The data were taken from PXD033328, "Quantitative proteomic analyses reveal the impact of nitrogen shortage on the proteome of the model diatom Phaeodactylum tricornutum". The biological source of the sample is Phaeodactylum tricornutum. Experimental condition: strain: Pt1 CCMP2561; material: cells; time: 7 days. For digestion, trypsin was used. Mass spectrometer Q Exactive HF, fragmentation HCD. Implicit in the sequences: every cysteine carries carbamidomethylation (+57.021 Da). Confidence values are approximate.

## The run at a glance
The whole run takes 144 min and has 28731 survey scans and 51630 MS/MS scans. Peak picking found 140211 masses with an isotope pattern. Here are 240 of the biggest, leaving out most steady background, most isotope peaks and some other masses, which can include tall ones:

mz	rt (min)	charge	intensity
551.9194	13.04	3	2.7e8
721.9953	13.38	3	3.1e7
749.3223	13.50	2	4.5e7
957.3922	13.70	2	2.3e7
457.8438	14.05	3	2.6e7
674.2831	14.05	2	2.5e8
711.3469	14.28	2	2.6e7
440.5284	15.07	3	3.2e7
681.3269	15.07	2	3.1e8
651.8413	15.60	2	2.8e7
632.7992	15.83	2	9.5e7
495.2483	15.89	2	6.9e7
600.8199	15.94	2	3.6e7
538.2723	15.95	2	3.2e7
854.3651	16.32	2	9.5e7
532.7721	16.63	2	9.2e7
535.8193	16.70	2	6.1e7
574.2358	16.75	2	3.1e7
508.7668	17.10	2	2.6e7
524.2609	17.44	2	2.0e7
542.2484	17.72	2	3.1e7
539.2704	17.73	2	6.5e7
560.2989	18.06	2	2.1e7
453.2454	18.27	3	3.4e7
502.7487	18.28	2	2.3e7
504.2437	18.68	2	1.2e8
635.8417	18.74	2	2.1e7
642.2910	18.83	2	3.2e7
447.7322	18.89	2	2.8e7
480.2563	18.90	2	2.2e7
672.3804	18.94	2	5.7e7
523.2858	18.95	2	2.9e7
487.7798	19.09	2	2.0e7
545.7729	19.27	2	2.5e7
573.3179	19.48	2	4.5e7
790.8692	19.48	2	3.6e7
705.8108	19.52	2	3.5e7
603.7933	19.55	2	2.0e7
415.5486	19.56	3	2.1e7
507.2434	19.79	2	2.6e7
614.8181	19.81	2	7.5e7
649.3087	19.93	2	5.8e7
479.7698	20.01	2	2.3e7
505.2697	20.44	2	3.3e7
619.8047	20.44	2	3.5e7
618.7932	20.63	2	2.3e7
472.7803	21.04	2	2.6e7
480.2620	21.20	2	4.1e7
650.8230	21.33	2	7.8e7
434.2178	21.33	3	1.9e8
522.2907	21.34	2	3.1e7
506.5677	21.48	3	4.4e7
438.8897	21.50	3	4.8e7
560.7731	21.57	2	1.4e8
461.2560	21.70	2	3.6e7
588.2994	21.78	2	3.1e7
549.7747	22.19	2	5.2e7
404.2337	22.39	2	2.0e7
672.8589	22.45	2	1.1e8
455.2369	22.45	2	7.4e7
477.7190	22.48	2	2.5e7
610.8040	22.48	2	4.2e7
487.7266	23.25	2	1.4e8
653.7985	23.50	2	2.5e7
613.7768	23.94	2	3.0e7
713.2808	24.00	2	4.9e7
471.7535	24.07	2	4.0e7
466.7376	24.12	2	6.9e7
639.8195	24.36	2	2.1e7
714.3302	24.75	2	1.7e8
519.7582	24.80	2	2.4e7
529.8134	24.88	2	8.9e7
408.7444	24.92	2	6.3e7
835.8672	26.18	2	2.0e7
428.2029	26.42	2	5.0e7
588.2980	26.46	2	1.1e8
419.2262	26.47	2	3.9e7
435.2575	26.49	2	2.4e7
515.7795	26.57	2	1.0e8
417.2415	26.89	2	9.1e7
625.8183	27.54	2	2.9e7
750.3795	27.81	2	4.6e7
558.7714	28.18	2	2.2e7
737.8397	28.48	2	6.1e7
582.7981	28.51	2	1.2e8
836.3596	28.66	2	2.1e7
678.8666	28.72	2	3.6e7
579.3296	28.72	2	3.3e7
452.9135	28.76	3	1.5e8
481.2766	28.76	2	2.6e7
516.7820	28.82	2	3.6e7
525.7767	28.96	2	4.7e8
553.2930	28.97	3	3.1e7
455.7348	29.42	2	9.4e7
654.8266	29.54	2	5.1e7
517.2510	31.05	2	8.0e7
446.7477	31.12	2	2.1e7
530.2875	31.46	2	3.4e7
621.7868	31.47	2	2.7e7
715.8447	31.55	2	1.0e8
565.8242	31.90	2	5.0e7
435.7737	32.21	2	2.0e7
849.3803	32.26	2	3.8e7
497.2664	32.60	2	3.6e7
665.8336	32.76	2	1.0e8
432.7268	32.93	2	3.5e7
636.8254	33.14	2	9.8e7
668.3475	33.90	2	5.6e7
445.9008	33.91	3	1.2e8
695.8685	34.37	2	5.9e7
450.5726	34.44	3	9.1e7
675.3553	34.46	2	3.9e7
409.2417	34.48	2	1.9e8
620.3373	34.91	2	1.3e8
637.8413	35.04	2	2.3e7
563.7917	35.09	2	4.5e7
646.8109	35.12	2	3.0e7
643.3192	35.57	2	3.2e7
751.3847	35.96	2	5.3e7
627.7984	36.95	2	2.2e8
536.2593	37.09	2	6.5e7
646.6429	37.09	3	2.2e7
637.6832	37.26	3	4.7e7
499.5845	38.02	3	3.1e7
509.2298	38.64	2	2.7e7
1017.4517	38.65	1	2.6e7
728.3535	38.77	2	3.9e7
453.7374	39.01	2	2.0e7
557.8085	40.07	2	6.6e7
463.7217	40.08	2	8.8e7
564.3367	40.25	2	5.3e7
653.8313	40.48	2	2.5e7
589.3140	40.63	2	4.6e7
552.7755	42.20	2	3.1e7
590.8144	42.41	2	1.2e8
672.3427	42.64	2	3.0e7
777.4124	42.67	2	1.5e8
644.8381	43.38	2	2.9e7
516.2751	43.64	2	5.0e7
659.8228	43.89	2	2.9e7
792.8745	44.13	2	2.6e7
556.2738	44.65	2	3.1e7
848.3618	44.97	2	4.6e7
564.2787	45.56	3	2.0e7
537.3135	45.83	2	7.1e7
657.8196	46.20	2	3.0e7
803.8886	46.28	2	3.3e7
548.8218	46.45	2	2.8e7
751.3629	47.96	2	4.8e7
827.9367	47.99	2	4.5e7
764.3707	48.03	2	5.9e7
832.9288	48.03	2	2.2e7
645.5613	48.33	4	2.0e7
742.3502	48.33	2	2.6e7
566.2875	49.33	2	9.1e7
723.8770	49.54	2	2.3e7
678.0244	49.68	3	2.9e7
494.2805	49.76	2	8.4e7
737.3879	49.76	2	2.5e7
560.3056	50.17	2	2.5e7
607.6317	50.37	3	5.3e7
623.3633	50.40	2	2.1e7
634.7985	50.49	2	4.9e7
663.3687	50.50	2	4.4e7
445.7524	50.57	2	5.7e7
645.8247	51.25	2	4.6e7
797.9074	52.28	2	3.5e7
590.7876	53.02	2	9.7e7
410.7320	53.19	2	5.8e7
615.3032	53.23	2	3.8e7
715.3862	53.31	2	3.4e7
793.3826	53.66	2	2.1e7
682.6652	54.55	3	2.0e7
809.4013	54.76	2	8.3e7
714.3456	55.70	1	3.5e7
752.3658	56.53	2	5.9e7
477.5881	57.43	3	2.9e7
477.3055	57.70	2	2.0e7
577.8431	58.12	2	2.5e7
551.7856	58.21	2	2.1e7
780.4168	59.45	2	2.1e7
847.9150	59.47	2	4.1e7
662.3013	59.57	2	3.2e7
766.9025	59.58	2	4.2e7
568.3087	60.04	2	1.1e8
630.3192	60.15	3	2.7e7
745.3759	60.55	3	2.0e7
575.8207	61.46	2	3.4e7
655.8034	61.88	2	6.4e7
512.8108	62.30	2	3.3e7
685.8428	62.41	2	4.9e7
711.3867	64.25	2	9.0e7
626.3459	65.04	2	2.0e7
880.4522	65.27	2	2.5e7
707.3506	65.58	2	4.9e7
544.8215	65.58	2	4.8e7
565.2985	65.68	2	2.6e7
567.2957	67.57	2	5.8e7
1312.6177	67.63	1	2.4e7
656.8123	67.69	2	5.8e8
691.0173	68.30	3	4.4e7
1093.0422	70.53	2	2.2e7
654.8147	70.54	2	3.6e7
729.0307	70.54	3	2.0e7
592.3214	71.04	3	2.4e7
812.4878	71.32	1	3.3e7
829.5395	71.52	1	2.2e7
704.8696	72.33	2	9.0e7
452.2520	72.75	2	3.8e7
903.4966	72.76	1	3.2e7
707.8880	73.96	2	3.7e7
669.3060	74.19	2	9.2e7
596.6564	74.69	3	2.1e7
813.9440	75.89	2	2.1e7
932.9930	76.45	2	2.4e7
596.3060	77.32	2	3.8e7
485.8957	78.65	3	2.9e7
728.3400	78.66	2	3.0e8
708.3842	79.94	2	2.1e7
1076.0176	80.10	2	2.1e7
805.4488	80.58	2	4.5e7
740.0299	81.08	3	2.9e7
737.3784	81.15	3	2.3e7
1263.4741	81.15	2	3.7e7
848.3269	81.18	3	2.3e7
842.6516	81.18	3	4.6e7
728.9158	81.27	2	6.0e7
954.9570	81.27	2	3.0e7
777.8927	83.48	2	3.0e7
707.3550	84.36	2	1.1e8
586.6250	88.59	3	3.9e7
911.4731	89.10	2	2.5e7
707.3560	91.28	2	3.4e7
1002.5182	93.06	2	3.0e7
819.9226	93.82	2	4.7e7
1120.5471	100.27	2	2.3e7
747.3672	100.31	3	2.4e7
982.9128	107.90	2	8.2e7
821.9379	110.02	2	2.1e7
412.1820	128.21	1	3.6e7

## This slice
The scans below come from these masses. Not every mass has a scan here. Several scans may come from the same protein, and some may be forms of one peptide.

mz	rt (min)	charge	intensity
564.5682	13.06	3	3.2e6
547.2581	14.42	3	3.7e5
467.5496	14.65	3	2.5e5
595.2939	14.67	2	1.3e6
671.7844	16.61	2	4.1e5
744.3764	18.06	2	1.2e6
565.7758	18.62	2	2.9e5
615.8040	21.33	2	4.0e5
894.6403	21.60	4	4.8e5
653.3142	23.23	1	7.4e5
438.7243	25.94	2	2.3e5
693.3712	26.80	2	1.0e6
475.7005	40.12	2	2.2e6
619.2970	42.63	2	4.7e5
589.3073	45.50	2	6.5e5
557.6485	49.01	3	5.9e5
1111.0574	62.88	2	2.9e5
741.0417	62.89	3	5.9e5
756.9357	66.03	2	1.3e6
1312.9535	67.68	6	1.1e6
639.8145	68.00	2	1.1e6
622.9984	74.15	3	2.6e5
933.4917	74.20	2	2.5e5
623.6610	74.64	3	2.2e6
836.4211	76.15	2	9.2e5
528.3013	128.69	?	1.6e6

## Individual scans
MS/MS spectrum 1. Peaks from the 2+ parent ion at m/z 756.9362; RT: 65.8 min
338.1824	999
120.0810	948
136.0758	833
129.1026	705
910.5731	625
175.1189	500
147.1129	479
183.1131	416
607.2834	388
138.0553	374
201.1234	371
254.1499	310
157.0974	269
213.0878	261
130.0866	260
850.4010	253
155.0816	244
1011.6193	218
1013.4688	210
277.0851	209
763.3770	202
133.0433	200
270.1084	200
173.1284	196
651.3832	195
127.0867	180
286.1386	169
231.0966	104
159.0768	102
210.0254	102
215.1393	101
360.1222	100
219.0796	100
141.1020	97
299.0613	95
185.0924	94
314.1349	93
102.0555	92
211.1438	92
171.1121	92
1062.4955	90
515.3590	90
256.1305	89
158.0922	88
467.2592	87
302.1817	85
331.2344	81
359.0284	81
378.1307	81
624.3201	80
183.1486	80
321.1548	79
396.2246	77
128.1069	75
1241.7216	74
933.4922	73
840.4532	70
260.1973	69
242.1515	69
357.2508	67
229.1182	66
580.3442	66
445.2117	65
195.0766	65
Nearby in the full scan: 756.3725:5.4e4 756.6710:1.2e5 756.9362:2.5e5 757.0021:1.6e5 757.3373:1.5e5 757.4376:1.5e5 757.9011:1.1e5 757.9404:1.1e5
Sequences that fit:
  VTATETPGLQALALK, 99%
What each peak is: 147.1129 [y1+], 260.1973 [y2+], 331.2344 [y3+], 515.3590 [y5+], 910.5731 [y9+], 1011.6193 [y10+], 1241.7216 [y12+], 201.1234 [b2+], 129.1026 [y1-H2O+], 130.0866 [y1-NH3+], 183.1131 [b2-H2O+], 254.1499 [b3-H2O+], 173.1284 [a2+], 256.1305 [internal-TPG], 396.2246 [internal-PGLQ], 467.2592 [internal-PGLQA], 580.3442 [internal-PGLQAL], 102.0555 [immonium E]
Likely co-fragmented peptide: M(ox)ETITPTTGFCYSGVGPDYR (3+), giving 175.1189 [y1+], 277.0851 [b2+], 338.1824 [y2+], 378.1307 [b3+], 607.2834 [y5+], 763.3770 [y7+], 850.4010 [y8+], 1013.4688 [y9+]

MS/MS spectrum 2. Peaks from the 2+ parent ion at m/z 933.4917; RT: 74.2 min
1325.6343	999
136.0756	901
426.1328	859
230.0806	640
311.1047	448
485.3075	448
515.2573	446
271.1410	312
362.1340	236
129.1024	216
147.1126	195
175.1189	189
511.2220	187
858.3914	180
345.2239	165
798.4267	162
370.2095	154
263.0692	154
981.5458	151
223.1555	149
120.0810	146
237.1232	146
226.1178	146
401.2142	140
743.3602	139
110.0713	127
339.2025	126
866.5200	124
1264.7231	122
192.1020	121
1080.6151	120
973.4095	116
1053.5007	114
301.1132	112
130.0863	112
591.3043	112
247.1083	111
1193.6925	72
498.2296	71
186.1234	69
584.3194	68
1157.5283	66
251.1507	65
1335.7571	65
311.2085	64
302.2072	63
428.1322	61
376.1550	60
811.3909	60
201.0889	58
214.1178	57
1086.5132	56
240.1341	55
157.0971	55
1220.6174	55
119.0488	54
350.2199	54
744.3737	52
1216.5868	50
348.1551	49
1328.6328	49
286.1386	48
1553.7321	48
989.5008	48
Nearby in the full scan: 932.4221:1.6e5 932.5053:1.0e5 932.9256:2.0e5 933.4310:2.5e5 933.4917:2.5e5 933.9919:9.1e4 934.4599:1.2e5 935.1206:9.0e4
Sequences that fit:
  NDAETAALVDLHQTLVR, 99%
What each peak is: 175.1189 [y1+], 866.5200 [y7+], 981.5458 [y8+], 1080.6151 [y9+], 1193.6925 [y10+], 1264.7231 [y11+], 1335.7571 [y12+], 230.0806 [b2+], 301.1132 [b3+], 110.0713 [immonium H]

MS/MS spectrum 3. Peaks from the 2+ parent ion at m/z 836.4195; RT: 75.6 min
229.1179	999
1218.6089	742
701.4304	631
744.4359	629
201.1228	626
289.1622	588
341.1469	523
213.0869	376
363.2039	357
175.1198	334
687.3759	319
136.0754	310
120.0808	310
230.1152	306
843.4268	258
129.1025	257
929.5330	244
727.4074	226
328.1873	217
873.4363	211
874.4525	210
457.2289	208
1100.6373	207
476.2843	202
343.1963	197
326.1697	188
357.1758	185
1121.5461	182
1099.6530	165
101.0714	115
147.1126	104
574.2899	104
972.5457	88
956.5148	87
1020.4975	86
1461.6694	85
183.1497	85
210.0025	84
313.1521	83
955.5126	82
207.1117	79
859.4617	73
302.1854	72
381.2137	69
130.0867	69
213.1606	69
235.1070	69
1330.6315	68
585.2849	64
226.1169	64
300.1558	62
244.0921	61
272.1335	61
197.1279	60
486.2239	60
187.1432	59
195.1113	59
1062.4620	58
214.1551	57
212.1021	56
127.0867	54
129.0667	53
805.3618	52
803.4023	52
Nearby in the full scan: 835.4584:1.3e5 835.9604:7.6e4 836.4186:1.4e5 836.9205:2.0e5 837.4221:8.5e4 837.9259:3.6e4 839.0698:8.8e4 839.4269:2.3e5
Sequences that fit:
  IPDQPTFADLGLDNR, 99%
What each peak is: 175.1198 [y1+], 289.1622 [y2+], 574.2899 [y5+], 687.3759 [y6+], 873.4363 [y8+], 1020.4975 [y9+], 1121.5461 [y10+], 1218.6089 [y11+], 1461.6694 [y13+], 326.1697 [b3+], 272.1335 [y2-NH3+], 183.1497 [a2+], 300.1558 [internal-ADL], 357.1758 [internal-ADLG], 101.0714 [immonium Q], 120.0808 [immonium F]

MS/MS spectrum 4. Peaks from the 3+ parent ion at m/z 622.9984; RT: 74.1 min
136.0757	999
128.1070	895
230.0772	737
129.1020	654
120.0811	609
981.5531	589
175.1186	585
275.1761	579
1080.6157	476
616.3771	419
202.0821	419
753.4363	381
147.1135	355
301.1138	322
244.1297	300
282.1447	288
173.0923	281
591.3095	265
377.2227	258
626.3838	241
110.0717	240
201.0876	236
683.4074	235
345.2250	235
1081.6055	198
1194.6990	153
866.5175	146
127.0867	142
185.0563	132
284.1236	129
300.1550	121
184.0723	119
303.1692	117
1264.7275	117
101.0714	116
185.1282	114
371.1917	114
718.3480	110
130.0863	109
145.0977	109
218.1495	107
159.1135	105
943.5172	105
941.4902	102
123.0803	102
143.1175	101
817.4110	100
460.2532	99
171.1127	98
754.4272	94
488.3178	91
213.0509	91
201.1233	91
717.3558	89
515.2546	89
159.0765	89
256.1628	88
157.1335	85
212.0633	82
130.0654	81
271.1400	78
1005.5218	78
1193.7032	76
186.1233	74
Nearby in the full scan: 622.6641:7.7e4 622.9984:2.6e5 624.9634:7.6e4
Sequences that fit:
  NDAETAALVDLHQTLVR as its M+1 isotope, 99%
What each peak is: 175.1186 [y1+], 488.3178 [y4+], 616.3771 [y5+], 753.4363 [y6+], 377.2227 [y6++], 866.5175 [y7+], 981.5531 [y8+], 1080.6157 [y9+], 1193.7032 [y10+], 1264.7275 [y11+], 230.0772 [b2+], 301.1138 [b3+], 212.0633 [b2-H2O+], 213.0509 [b2-NH3+], 202.0821 [a2+], 244.1297 [internal-TAA], 101.0714 [immonium Q], 110.0717 [immonium H], 1194.6990 [y10+ 13C]

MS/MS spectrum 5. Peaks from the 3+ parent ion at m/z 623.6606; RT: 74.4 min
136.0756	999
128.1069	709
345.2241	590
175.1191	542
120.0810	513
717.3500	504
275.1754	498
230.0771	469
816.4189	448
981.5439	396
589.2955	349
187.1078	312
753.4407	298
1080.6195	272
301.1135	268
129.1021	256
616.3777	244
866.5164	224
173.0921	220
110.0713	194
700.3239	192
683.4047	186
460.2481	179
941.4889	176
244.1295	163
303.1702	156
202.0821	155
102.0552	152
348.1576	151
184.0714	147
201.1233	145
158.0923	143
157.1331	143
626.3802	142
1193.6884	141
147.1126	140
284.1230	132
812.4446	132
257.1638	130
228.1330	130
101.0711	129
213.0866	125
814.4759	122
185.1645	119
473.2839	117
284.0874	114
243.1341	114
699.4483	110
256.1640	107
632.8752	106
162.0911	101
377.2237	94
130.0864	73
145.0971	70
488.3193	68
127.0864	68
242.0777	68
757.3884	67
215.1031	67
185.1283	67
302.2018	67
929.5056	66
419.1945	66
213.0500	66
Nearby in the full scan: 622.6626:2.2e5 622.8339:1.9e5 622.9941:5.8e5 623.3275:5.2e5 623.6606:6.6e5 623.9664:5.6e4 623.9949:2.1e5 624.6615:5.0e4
Sequences that fit:
  NDAETAALVDLHQTLVR as its M+3 isotope, 90%
What each peak is: 175.1191 [y1+], 488.3193 [y4+], 616.3777 [y5+], 753.4407 [y6+], 377.2237 [y6++], 866.5164 [y7+], 981.5439 [y8+], 1080.6195 [y9+], 1193.6884 [y10+], 632.8752 [y11++], 230.0771 [b2+], 301.1135 [b3+], 158.0923 [y1-NH3+], 257.1638 [y2-NH3+], 213.0500 [b2-NH3+], 284.0874 [b3-NH3+], 202.0821 [a2+], 244.1295 [internal-TAA], 256.1640 [internal-AAL], 101.0711 [immonium Q], 102.0552 [immonium E], 110.0713 [immonium H]

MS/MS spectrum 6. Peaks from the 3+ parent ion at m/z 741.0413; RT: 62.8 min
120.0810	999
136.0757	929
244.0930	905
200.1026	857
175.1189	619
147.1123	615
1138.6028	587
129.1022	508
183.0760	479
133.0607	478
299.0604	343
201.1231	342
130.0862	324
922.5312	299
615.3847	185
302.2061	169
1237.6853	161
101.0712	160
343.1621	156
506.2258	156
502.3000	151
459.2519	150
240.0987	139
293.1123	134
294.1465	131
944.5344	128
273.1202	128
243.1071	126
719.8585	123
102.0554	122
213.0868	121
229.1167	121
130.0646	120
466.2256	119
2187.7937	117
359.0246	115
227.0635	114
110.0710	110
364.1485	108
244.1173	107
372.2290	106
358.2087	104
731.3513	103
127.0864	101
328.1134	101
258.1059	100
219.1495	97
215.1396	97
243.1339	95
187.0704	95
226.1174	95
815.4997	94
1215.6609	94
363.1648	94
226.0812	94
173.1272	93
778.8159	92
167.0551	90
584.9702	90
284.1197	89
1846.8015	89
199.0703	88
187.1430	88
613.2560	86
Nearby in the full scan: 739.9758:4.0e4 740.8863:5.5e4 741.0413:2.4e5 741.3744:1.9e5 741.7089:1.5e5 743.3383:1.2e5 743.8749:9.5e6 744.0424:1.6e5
Sequences that fit:
  AQYEAATGNTAAQESILNQIK, 90%
What each peak is: 147.1123 [y1+], 502.3000 [y4+], 615.3847 [y5+], 815.4997 [y7+], 944.5344 [y8+], 200.1026 [b2+], 363.1648 [b3+], 129.1022 [y1-H2O+], 130.0862 [y1-NH3+], 183.0760 [b2-NH3+], 273.1202 [internal-TGN], 364.1485 [internal-YEA], 101.0712 [immonium Q], 102.0554 [immonium E], 136.0757 [immonium Y]

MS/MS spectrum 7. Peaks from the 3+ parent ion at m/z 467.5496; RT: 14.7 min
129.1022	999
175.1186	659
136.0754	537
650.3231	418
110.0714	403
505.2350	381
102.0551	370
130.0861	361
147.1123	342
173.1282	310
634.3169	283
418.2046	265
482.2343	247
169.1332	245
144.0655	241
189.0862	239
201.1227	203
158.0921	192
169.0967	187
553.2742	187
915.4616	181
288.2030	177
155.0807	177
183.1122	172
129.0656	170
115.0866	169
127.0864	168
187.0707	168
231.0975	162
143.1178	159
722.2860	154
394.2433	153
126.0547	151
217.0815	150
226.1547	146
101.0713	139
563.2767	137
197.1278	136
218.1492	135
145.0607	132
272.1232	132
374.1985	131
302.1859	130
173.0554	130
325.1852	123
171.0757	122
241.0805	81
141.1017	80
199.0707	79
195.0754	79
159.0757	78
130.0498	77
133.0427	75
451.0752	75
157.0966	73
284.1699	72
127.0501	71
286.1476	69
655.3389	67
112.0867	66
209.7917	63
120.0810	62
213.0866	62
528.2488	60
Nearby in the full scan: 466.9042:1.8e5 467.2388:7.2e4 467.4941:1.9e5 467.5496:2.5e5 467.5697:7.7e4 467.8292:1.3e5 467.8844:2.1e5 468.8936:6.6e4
Sequences that fit:
  DTEGM(ox)PVIEEHK, 50%
What each peak is: 147.1123 [y1+], 284.1699 [y2+], 655.3389 [y5+], 217.0815 [b2+], 129.1022 [y1-H2O+], 130.0861 [y1-NH3+], 199.0707 [b2-H2O+], 189.0862 [a2+], 102.0551 [immonium E], 110.0714 [immonium H]

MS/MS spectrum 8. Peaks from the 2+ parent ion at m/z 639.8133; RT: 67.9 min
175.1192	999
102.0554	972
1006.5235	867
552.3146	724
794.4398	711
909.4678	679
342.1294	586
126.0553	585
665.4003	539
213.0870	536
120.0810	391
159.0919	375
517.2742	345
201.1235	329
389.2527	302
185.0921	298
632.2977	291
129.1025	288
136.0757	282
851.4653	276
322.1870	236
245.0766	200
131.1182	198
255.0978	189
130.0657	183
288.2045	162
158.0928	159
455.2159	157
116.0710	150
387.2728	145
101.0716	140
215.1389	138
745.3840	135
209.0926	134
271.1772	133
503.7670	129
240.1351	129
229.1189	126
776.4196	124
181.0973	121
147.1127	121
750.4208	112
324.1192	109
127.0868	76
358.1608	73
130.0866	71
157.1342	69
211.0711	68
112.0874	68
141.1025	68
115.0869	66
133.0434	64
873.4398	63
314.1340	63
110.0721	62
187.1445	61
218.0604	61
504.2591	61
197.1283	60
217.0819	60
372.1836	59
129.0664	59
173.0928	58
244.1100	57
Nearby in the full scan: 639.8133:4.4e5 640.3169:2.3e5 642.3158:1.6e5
Sequences that fit:
  (ac)-TEPDELYTLR, 99%
What each peak is: 175.1192 [y1+], 288.2045 [y2+], 389.2527 [y3+], 552.3146 [y4+], 665.4003 [y5+], 794.4398 [y6+], 909.4678 [y7+], 1006.5235 [y8+], 503.7670 [y8++], 158.0928 [y1-NH3+], 271.1772 [y2-NH3+], 255.0978 [b2-H2O+], 116.0710 [a1+], 185.0921 [internal-PD-CO], 187.1445 [internal-TL-CO], 197.1283 [internal-TL-H2O], 213.0870 [internal-PD], 215.1389 [internal-TL], 217.0819 [internal-DE-CO], 245.0766 [internal-DE], 324.1192 [internal-EPD-H2O], 342.1294 [internal-EPD], 358.1608 [internal-DEL], 455.2159 [internal-PDEL], 102.0554 [immonium E], 112.0874 [immonium R-NH3], 136.0757 [immonium Y]

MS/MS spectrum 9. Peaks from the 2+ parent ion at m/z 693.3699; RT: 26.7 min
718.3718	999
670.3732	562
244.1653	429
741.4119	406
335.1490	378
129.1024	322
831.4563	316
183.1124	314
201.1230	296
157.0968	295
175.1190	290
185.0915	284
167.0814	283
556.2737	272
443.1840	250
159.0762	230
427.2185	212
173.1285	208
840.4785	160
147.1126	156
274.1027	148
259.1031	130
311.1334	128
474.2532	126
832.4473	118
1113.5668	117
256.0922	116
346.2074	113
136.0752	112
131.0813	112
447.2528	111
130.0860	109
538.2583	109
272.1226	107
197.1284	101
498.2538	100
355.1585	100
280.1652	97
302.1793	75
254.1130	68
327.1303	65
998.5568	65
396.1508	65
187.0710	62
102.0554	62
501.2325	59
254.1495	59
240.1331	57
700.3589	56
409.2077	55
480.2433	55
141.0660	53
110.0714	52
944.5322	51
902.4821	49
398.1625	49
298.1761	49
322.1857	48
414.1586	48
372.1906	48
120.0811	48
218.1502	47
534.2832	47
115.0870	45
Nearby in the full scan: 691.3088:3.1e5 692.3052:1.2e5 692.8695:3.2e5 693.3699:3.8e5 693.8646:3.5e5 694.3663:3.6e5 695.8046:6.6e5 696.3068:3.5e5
Sequences that fit:
  ISADGTVAPVTEPK as its M+1 isotope, 99%
What each peak is: 147.1126 [y1+], 244.1653 [y2+], 474.2532 [y4+], 670.3732 [y6+], 741.4119 [y7+], 840.4785 [y8+], 998.5568 [y10+], 1113.5668 [y11+], 201.1230 [b2+], 129.1024 [y1-H2O+], 130.0860 [y1-NH3+], 183.1124 [b2-H2O+], 254.1495 [b3-H2O+], 173.1285 [a2+], 256.0922 [internal-SAD-H2O], 274.1027 [internal-SAD], 280.1652 [internal-PVT-H2O], 298.1761 [internal-PVT], 427.2185 [internal-PVTE], 102.0554 [immonium E]

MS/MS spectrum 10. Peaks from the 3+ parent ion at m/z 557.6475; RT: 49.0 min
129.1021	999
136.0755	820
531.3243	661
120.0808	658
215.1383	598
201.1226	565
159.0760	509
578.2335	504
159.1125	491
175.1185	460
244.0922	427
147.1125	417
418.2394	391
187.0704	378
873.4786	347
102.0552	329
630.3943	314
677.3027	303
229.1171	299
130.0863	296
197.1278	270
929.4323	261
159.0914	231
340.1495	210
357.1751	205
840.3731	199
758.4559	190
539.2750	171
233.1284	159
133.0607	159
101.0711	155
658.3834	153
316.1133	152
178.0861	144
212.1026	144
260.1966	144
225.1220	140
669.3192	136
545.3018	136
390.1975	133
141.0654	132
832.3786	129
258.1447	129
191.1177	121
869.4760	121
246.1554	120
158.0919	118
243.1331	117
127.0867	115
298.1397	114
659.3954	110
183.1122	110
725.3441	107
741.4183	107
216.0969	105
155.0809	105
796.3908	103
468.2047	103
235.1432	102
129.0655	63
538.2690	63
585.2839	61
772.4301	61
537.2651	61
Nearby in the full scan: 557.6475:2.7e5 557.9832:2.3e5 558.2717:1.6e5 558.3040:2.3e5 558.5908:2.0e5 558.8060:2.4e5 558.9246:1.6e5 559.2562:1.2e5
Sequences that fit:
  VEEGLKQEVNTLALK, 35%
What each peak is: 147.1125 [y1+], 260.1966 [y2+], 229.1171 [b2+], 129.1021 [y1-H2O+], 130.0863 [y1-NH3+], 340.1495 [b3-H2O+], 201.1226 [a2+], 101.0711 [immonium Q], 102.0552 [immonium E]

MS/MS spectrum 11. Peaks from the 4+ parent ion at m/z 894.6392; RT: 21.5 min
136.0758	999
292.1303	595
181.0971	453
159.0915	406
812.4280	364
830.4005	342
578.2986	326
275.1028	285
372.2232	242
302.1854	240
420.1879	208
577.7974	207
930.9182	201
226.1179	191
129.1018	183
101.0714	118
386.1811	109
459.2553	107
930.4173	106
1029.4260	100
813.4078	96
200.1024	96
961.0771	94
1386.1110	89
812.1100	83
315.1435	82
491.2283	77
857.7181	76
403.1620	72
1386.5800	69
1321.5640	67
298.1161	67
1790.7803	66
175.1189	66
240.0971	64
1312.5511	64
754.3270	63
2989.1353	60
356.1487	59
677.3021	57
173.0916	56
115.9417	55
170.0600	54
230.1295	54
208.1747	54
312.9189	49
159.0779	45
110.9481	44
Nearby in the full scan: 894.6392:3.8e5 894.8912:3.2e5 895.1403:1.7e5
Sequences that fit:
  YQQAWQEATEDNNHTSSEGEDARDPQQSPQK as its M+1 isotope, 50%
  YQQAWQEATEDNN(deam)HTSSEGEDARDPQQSPQK, 15%
  YQQAWQEATEDN(deam)NHTSSEGEDARDPQQSPQK, 15%
What each peak is (top candidate): 372.2232 [y3+], 459.2553 [y4+], 230.1295 [y4++], 812.4280 [y7+], 577.7974 [y10++], 930.4173 [y17++], 292.1303 [b2+], 420.1879 [b3+], 491.2283 [b4+], 677.3021 [b5+], 129.1018 [y1-H2O+], 1312.5511 [y24-NH3++], 275.1028 [b2-NH3+], 403.1620 [b3-NH3+], 173.0916 [internal-AT], 200.1024 [internal-QA], 226.1179 [internal-PQ], 315.1435 [internal-WQ], 386.1811 [internal-QAW], 101.0714 [immonium Q], 136.0758 [immonium Y], 159.0915 [immonium W], 578.2986 [y10++ 13C], 930.9182 [y17++ 13C]

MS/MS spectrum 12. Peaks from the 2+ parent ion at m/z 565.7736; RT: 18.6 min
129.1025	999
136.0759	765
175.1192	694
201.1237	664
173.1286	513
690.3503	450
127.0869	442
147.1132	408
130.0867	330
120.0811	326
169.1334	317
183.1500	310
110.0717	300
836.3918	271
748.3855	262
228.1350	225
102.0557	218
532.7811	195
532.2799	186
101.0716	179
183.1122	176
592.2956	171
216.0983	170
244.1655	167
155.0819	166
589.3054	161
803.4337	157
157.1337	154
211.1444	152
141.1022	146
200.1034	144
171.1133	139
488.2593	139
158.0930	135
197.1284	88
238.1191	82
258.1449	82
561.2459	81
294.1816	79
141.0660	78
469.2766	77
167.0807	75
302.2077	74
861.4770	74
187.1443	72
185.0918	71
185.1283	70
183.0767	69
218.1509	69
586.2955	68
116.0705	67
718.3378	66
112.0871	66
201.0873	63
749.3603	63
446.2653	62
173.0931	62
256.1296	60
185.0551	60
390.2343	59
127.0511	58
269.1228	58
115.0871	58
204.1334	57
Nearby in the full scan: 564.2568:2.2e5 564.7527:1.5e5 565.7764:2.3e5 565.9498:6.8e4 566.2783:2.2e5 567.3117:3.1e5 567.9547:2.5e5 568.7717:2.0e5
Sequences that fit:
  DDPLTTAQNR, 85%
What each peak is: 175.1192 [y1+], 488.2593 [y4+], 589.3054 [y5+], 690.3503 [y6+], 803.4337 [y7+], 158.0930 [y1-NH3+], 101.0716 [immonium Q], 112.0871 [immonium R-NH3]

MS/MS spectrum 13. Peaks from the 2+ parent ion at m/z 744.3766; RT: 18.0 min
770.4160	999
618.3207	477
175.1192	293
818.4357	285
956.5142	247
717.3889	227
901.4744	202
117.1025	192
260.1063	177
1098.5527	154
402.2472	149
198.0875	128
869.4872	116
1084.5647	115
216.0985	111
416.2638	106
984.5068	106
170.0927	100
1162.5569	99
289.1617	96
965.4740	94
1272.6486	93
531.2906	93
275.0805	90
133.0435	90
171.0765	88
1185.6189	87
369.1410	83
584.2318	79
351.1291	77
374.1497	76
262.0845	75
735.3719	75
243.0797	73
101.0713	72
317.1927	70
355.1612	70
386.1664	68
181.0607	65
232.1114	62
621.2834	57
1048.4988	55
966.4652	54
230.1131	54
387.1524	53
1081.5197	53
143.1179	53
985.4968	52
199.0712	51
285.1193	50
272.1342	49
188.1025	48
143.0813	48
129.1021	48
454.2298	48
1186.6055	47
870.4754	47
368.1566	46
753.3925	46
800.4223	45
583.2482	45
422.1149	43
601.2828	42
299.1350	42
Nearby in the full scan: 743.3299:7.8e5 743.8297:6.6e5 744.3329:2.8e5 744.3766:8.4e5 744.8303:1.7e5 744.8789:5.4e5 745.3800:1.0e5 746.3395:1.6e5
Sequences that fit:
  QSSTQSVPQEVAAR, 99%
What each peak is: 175.1192 [y1+], 317.1927 [y3+], 416.2638 [y4+], 770.4160 [y7+], 869.4872 [y8+], 956.5142 [y9+], 1084.5647 [y10+], 1185.6189 [y11+], 1272.6486 [y12+], 216.0985 [b2+], 753.3925 [y7-NH3+], 198.0875 [b2-H2O+], 199.0712 [b2-NH3+], 285.1193 [b3-H2O+], 386.1664 [b4-H2O+], 387.1524 [b4-NH3+], 101.0713 [a1+], 188.1025 [a2+], 735.3719 [precursor-H2O++], 355.1612 [internal-PQE], 454.2298 [internal-VPQE]
Likely co-fragmented peptide: VCNM(ox)M(ox)TVSELNR (2+), giving 260.1063 [b2+], 289.1617 [y2+], 374.1497 [b3+], 402.2472 [y3+], 531.2906 [y4+], 618.3207 [y5+], 717.3889 [y6+], 818.4357 [y7+], 965.4740 [y8+]

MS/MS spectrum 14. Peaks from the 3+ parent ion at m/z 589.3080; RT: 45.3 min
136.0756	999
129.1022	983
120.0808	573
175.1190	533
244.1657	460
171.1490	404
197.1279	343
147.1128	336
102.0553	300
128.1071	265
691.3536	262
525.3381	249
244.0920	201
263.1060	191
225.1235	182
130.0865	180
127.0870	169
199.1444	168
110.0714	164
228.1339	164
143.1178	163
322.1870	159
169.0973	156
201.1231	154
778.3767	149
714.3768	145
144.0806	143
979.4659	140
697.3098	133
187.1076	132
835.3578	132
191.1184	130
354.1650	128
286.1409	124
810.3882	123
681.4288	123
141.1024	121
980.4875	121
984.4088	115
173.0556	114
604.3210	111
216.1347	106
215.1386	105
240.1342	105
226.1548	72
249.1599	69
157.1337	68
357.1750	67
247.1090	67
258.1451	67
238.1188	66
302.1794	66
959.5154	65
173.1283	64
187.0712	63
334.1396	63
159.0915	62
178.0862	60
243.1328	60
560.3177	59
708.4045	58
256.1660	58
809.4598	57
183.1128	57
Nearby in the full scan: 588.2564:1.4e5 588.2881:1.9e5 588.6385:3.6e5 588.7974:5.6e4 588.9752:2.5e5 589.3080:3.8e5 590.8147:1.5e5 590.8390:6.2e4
Sequences that fit:
  IAHVM(ox)DGEDVGVPALPK as its M+2 isotope, 90%
What each peak is: 147.1128 [y1+], 244.1657 [y2+], 525.3381 [y5+], 681.4288 [y7+], 322.1870 [b3+], 984.4088 [b9+], 129.1022 [y1-H2O+], 130.0865 [y1-NH3+], 226.1548 [y2-H2O+], 157.1337 [a2+], 102.0553 [immonium E], 110.0714 [immonium H]

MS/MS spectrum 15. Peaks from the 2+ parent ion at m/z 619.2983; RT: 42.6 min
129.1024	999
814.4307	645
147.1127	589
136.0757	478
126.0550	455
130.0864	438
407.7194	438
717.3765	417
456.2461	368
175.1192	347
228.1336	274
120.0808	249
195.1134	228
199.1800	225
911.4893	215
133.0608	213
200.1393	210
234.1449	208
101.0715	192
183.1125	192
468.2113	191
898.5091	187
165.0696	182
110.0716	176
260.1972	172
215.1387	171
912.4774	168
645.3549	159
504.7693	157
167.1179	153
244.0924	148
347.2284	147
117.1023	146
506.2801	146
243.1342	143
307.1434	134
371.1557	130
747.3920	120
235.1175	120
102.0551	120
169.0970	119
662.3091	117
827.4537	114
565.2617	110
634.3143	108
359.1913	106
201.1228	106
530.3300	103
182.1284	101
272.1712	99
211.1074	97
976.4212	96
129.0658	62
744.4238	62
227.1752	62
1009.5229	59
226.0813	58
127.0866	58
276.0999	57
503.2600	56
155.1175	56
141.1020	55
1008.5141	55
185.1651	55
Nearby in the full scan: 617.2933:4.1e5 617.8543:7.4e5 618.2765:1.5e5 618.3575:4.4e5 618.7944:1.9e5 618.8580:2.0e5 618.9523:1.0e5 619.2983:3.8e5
Sequences that fit:
  M(ox)QAM(ox)VDELLR, 70%
What each peak is: 175.1192 [y1+], 530.3300 [y4+], 645.3549 [y5+], 744.4238 [y6+], 276.0999 [b2+], 101.0715 [immonium Q], 102.0551 [immonium E]

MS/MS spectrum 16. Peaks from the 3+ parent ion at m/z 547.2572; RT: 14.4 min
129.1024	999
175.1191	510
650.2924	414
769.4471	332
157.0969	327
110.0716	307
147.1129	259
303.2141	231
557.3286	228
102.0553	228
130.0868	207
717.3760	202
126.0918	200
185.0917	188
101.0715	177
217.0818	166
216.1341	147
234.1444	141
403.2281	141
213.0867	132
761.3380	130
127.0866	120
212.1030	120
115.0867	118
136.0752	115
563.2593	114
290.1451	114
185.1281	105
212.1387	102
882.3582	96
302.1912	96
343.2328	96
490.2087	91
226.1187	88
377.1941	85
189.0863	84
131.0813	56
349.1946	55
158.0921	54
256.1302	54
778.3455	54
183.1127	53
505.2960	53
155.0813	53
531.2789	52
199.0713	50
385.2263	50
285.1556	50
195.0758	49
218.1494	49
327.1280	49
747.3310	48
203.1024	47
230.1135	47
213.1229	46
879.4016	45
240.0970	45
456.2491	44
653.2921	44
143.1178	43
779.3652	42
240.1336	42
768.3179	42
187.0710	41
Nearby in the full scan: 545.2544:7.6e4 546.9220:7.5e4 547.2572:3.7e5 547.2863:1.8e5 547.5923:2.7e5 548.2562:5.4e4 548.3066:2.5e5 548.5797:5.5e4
Sequences that fit:
  SKSEVTETQSCLDR, 99%
What each peak is: 175.1191 [y1+], 290.1451 [y2+], 403.2281 [y3+], 563.2593 [y4+], 650.2924 [y5+], 778.3455 [y6+], 879.4016 [y7+], 216.1341 [b2+], 531.2789 [b5+], 158.0921 [y1-NH3+], 285.1556 [b3-H2O+], 101.0715 [immonium Q], 102.0553 [immonium E]

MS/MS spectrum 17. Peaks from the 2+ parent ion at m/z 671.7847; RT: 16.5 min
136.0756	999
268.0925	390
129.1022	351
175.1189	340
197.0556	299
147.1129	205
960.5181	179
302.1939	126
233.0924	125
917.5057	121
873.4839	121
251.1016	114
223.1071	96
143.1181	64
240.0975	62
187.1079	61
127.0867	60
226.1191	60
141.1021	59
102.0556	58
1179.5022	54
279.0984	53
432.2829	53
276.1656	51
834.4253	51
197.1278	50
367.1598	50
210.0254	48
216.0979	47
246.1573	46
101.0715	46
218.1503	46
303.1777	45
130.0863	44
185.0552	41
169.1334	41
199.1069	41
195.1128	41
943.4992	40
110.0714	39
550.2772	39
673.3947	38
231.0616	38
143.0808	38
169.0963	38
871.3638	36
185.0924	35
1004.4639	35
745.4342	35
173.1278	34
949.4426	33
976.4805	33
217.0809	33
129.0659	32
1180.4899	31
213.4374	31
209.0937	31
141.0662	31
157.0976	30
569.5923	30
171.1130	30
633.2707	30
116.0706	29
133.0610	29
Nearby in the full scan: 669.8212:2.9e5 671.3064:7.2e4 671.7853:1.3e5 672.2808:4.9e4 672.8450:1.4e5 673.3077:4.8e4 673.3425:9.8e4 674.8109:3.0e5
Sequences that fit:
  YDDDGSEETLAK, 95%
What each peak is: 147.1129 [y1+], 218.1503 [y2+], 432.2829 [y4+], 834.4253 [y8+], 949.4426 [y9+], 1179.5022 [y11+], 279.0984 [b2+], 129.1022 [y1-H2O+], 130.0863 [y1-NH3+], 251.1016 [a2+], 102.0556 [immonium E], 136.0756 [immonium Y]

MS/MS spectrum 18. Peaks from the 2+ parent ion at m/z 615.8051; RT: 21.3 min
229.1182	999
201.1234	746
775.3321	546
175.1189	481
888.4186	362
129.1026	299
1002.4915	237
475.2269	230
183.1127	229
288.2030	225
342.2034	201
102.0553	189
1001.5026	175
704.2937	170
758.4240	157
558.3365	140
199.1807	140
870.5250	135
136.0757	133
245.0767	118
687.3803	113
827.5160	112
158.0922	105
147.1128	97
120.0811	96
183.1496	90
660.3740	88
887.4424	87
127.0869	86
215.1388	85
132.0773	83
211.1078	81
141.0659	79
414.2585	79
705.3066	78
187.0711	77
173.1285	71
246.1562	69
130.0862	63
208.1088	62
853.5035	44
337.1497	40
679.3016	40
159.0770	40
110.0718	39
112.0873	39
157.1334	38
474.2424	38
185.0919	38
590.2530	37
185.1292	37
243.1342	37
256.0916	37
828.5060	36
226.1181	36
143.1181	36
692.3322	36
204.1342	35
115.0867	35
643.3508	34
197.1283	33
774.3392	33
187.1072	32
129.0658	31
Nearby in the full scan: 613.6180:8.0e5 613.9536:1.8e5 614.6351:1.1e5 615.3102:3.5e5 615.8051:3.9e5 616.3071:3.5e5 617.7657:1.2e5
Sequences that fit:
  EVDEAEAQLAR, 90%
What each peak is: 175.1189 [y1+], 246.1562 [y2+], 558.3365 [y5+], 687.3803 [y6+], 758.4240 [y7+], 1002.4915 [y9+], 229.1182 [b2+], 158.0922 [y1-NH3+], 211.1078 [b2-H2O+], 102.0553 [a1+], 201.1234 [a2+], 157.1334 [internal-LA-CO], 185.1292 [internal-LA], 245.0767 [internal-DE], 112.0873 [immonium R-NH3]

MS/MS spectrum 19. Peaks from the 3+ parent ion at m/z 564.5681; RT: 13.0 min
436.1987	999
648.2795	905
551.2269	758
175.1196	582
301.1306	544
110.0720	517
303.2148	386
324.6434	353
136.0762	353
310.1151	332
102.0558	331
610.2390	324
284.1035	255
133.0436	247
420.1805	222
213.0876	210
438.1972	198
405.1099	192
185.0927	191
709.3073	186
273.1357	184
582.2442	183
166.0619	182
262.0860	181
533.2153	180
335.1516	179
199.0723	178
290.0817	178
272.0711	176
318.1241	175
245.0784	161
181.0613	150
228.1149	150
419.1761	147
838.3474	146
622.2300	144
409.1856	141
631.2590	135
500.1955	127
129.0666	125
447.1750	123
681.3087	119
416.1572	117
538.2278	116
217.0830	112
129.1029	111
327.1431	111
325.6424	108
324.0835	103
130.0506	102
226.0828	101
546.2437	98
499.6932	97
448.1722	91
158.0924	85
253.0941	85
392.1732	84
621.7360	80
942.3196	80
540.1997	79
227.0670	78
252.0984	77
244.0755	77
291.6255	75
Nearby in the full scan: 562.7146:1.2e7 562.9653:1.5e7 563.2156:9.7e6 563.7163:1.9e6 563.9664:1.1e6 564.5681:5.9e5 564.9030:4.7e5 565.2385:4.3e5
Sequences that fit: unassigned

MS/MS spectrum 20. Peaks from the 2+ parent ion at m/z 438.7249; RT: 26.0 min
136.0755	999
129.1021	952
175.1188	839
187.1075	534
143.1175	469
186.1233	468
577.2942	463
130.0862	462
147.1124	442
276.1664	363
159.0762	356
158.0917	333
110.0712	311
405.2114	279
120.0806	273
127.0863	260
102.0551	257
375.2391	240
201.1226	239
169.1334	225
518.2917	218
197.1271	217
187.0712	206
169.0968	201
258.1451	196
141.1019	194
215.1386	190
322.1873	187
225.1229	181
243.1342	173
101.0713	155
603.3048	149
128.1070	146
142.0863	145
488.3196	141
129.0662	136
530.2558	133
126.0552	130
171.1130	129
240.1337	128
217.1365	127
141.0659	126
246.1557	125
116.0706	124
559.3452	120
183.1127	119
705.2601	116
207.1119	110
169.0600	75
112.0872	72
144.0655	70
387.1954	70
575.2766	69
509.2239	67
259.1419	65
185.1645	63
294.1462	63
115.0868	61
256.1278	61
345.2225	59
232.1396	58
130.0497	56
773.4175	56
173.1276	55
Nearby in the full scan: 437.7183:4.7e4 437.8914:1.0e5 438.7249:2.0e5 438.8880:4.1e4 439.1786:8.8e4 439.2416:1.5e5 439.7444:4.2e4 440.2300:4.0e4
Sequences that fit:
  DAISDSLR, 35%
  SIADDSIR, 10%
What each peak is (top candidate): 175.1188 [y1+], 375.2391 [y3+], 577.2942 [y5+], 187.0712 [b2+], 158.0917 [y1-NH3+], 169.0600 [b2-H2O+], 159.0762 [a2+], 112.0872 [immonium R-NH3]

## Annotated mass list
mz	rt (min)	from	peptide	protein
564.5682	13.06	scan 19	no label	-
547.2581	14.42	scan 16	SKSEVTETQSCLDR	Alpha-type protein kinase domain-containing protein (B7FW65)
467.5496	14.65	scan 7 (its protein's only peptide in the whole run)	DTEGM(ox)PVIEEHK (uncertain)	Cation/H+ exchanger transmembrane domain-containing protein (B7GEC5), if the peptide is right (rests on one peptide)
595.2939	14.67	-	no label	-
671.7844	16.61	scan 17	YDDDGSEETLAK	Alpha-type protein kinase domain-containing protein (B7FW65)
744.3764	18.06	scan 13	QSSTQSVPQEVAAR	Uncharacterized protein (B7FW76)
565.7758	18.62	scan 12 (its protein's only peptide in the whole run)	DDPLTTAQNR	Uncharacterized protein (B7GA84) (rests on one peptide)
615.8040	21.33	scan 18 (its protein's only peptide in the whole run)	EVDEAEAQLAR	Uncharacterized protein (A0A8J9TGE7) (rests on one peptide)
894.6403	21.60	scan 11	YQQAWQEATEDNNHTSSEGEDARDPQQSPQK as its M+1 isotope (uncertain)	Uncharacterized protein (B7FW76)
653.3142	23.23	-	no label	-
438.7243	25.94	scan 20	DAISDSLR (only a guess)	Alpha-type protein kinase domain-containing protein (B7FW65), if the peptide is right
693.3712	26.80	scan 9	ISADGTVAPVTEPK as its M+1 isotope	Uncharacterized protein (B7FW76)
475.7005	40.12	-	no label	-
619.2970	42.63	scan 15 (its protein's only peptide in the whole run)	M(ox)QAM(ox)VDELLR (uncertain)	Endonuclease/exonuclease/phosphatase domain-containing protein (A0A8J9XAM2), if the peptide is right (rests on one peptide)
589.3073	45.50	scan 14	IAHVM(ox)DGEDVGVPALPK as its M+2 isotope	Uncharacterized protein (B7FW76)
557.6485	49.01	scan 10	VEEGLKQEVNTLALK (only a guess)	Uncharacterized protein (B7FW76), if the peptide is right
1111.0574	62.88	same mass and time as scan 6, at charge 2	AQYEAATGNTAAQESILNQIK	COPIepsilon
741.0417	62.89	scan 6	AQYEAATGNTAAQESILNQIK	COPIepsilon
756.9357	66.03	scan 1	VTATETPGLQALALK	COPIepsilon
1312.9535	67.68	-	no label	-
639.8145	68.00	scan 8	(ac)-TEPDELYTLR	COPIepsilon
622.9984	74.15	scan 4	NDAETAALVDLHQTLVR as its M+1 isotope	Uncharacterized protein (B7FW76)
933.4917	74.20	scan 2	NDAETAALVDLHQTLVR	Uncharacterized protein (B7FW76)
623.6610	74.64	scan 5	NDAETAALVDLHQTLVR as its M+3 isotope	Uncharacterized protein (B7FW76)
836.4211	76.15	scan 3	IPDQPTFADLGLDNR	Uncharacterized protein (B7FW76)
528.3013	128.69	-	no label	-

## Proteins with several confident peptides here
- Scans 1, 6 and 8: 3 peptides of Coatomer subunit epsilon (COPIepsilon, B7FUJ7). These scans cover residues 2-11 and 59-94 of its 291 residues.
- Scans 2, 3, 4, 5, 9, 11, 13 and 14: 6 peptides of Uncharacterized protein (PHATRDRAFT_44949, B7FW76). These scans cover residues 43-59, 143-159, 369-383, 391-421, 760-773 and 814-827 of its 866 residues. Scan 10 may belong here too.
- Scans 16 and 17: 2 peptides of Alpha-type protein kinase domain-containing protein (PHATRDRAFT_34488, B7FW65). These scans cover residues 373-386 and 643-654 of its 745 residues. Scan 20 may belong here too.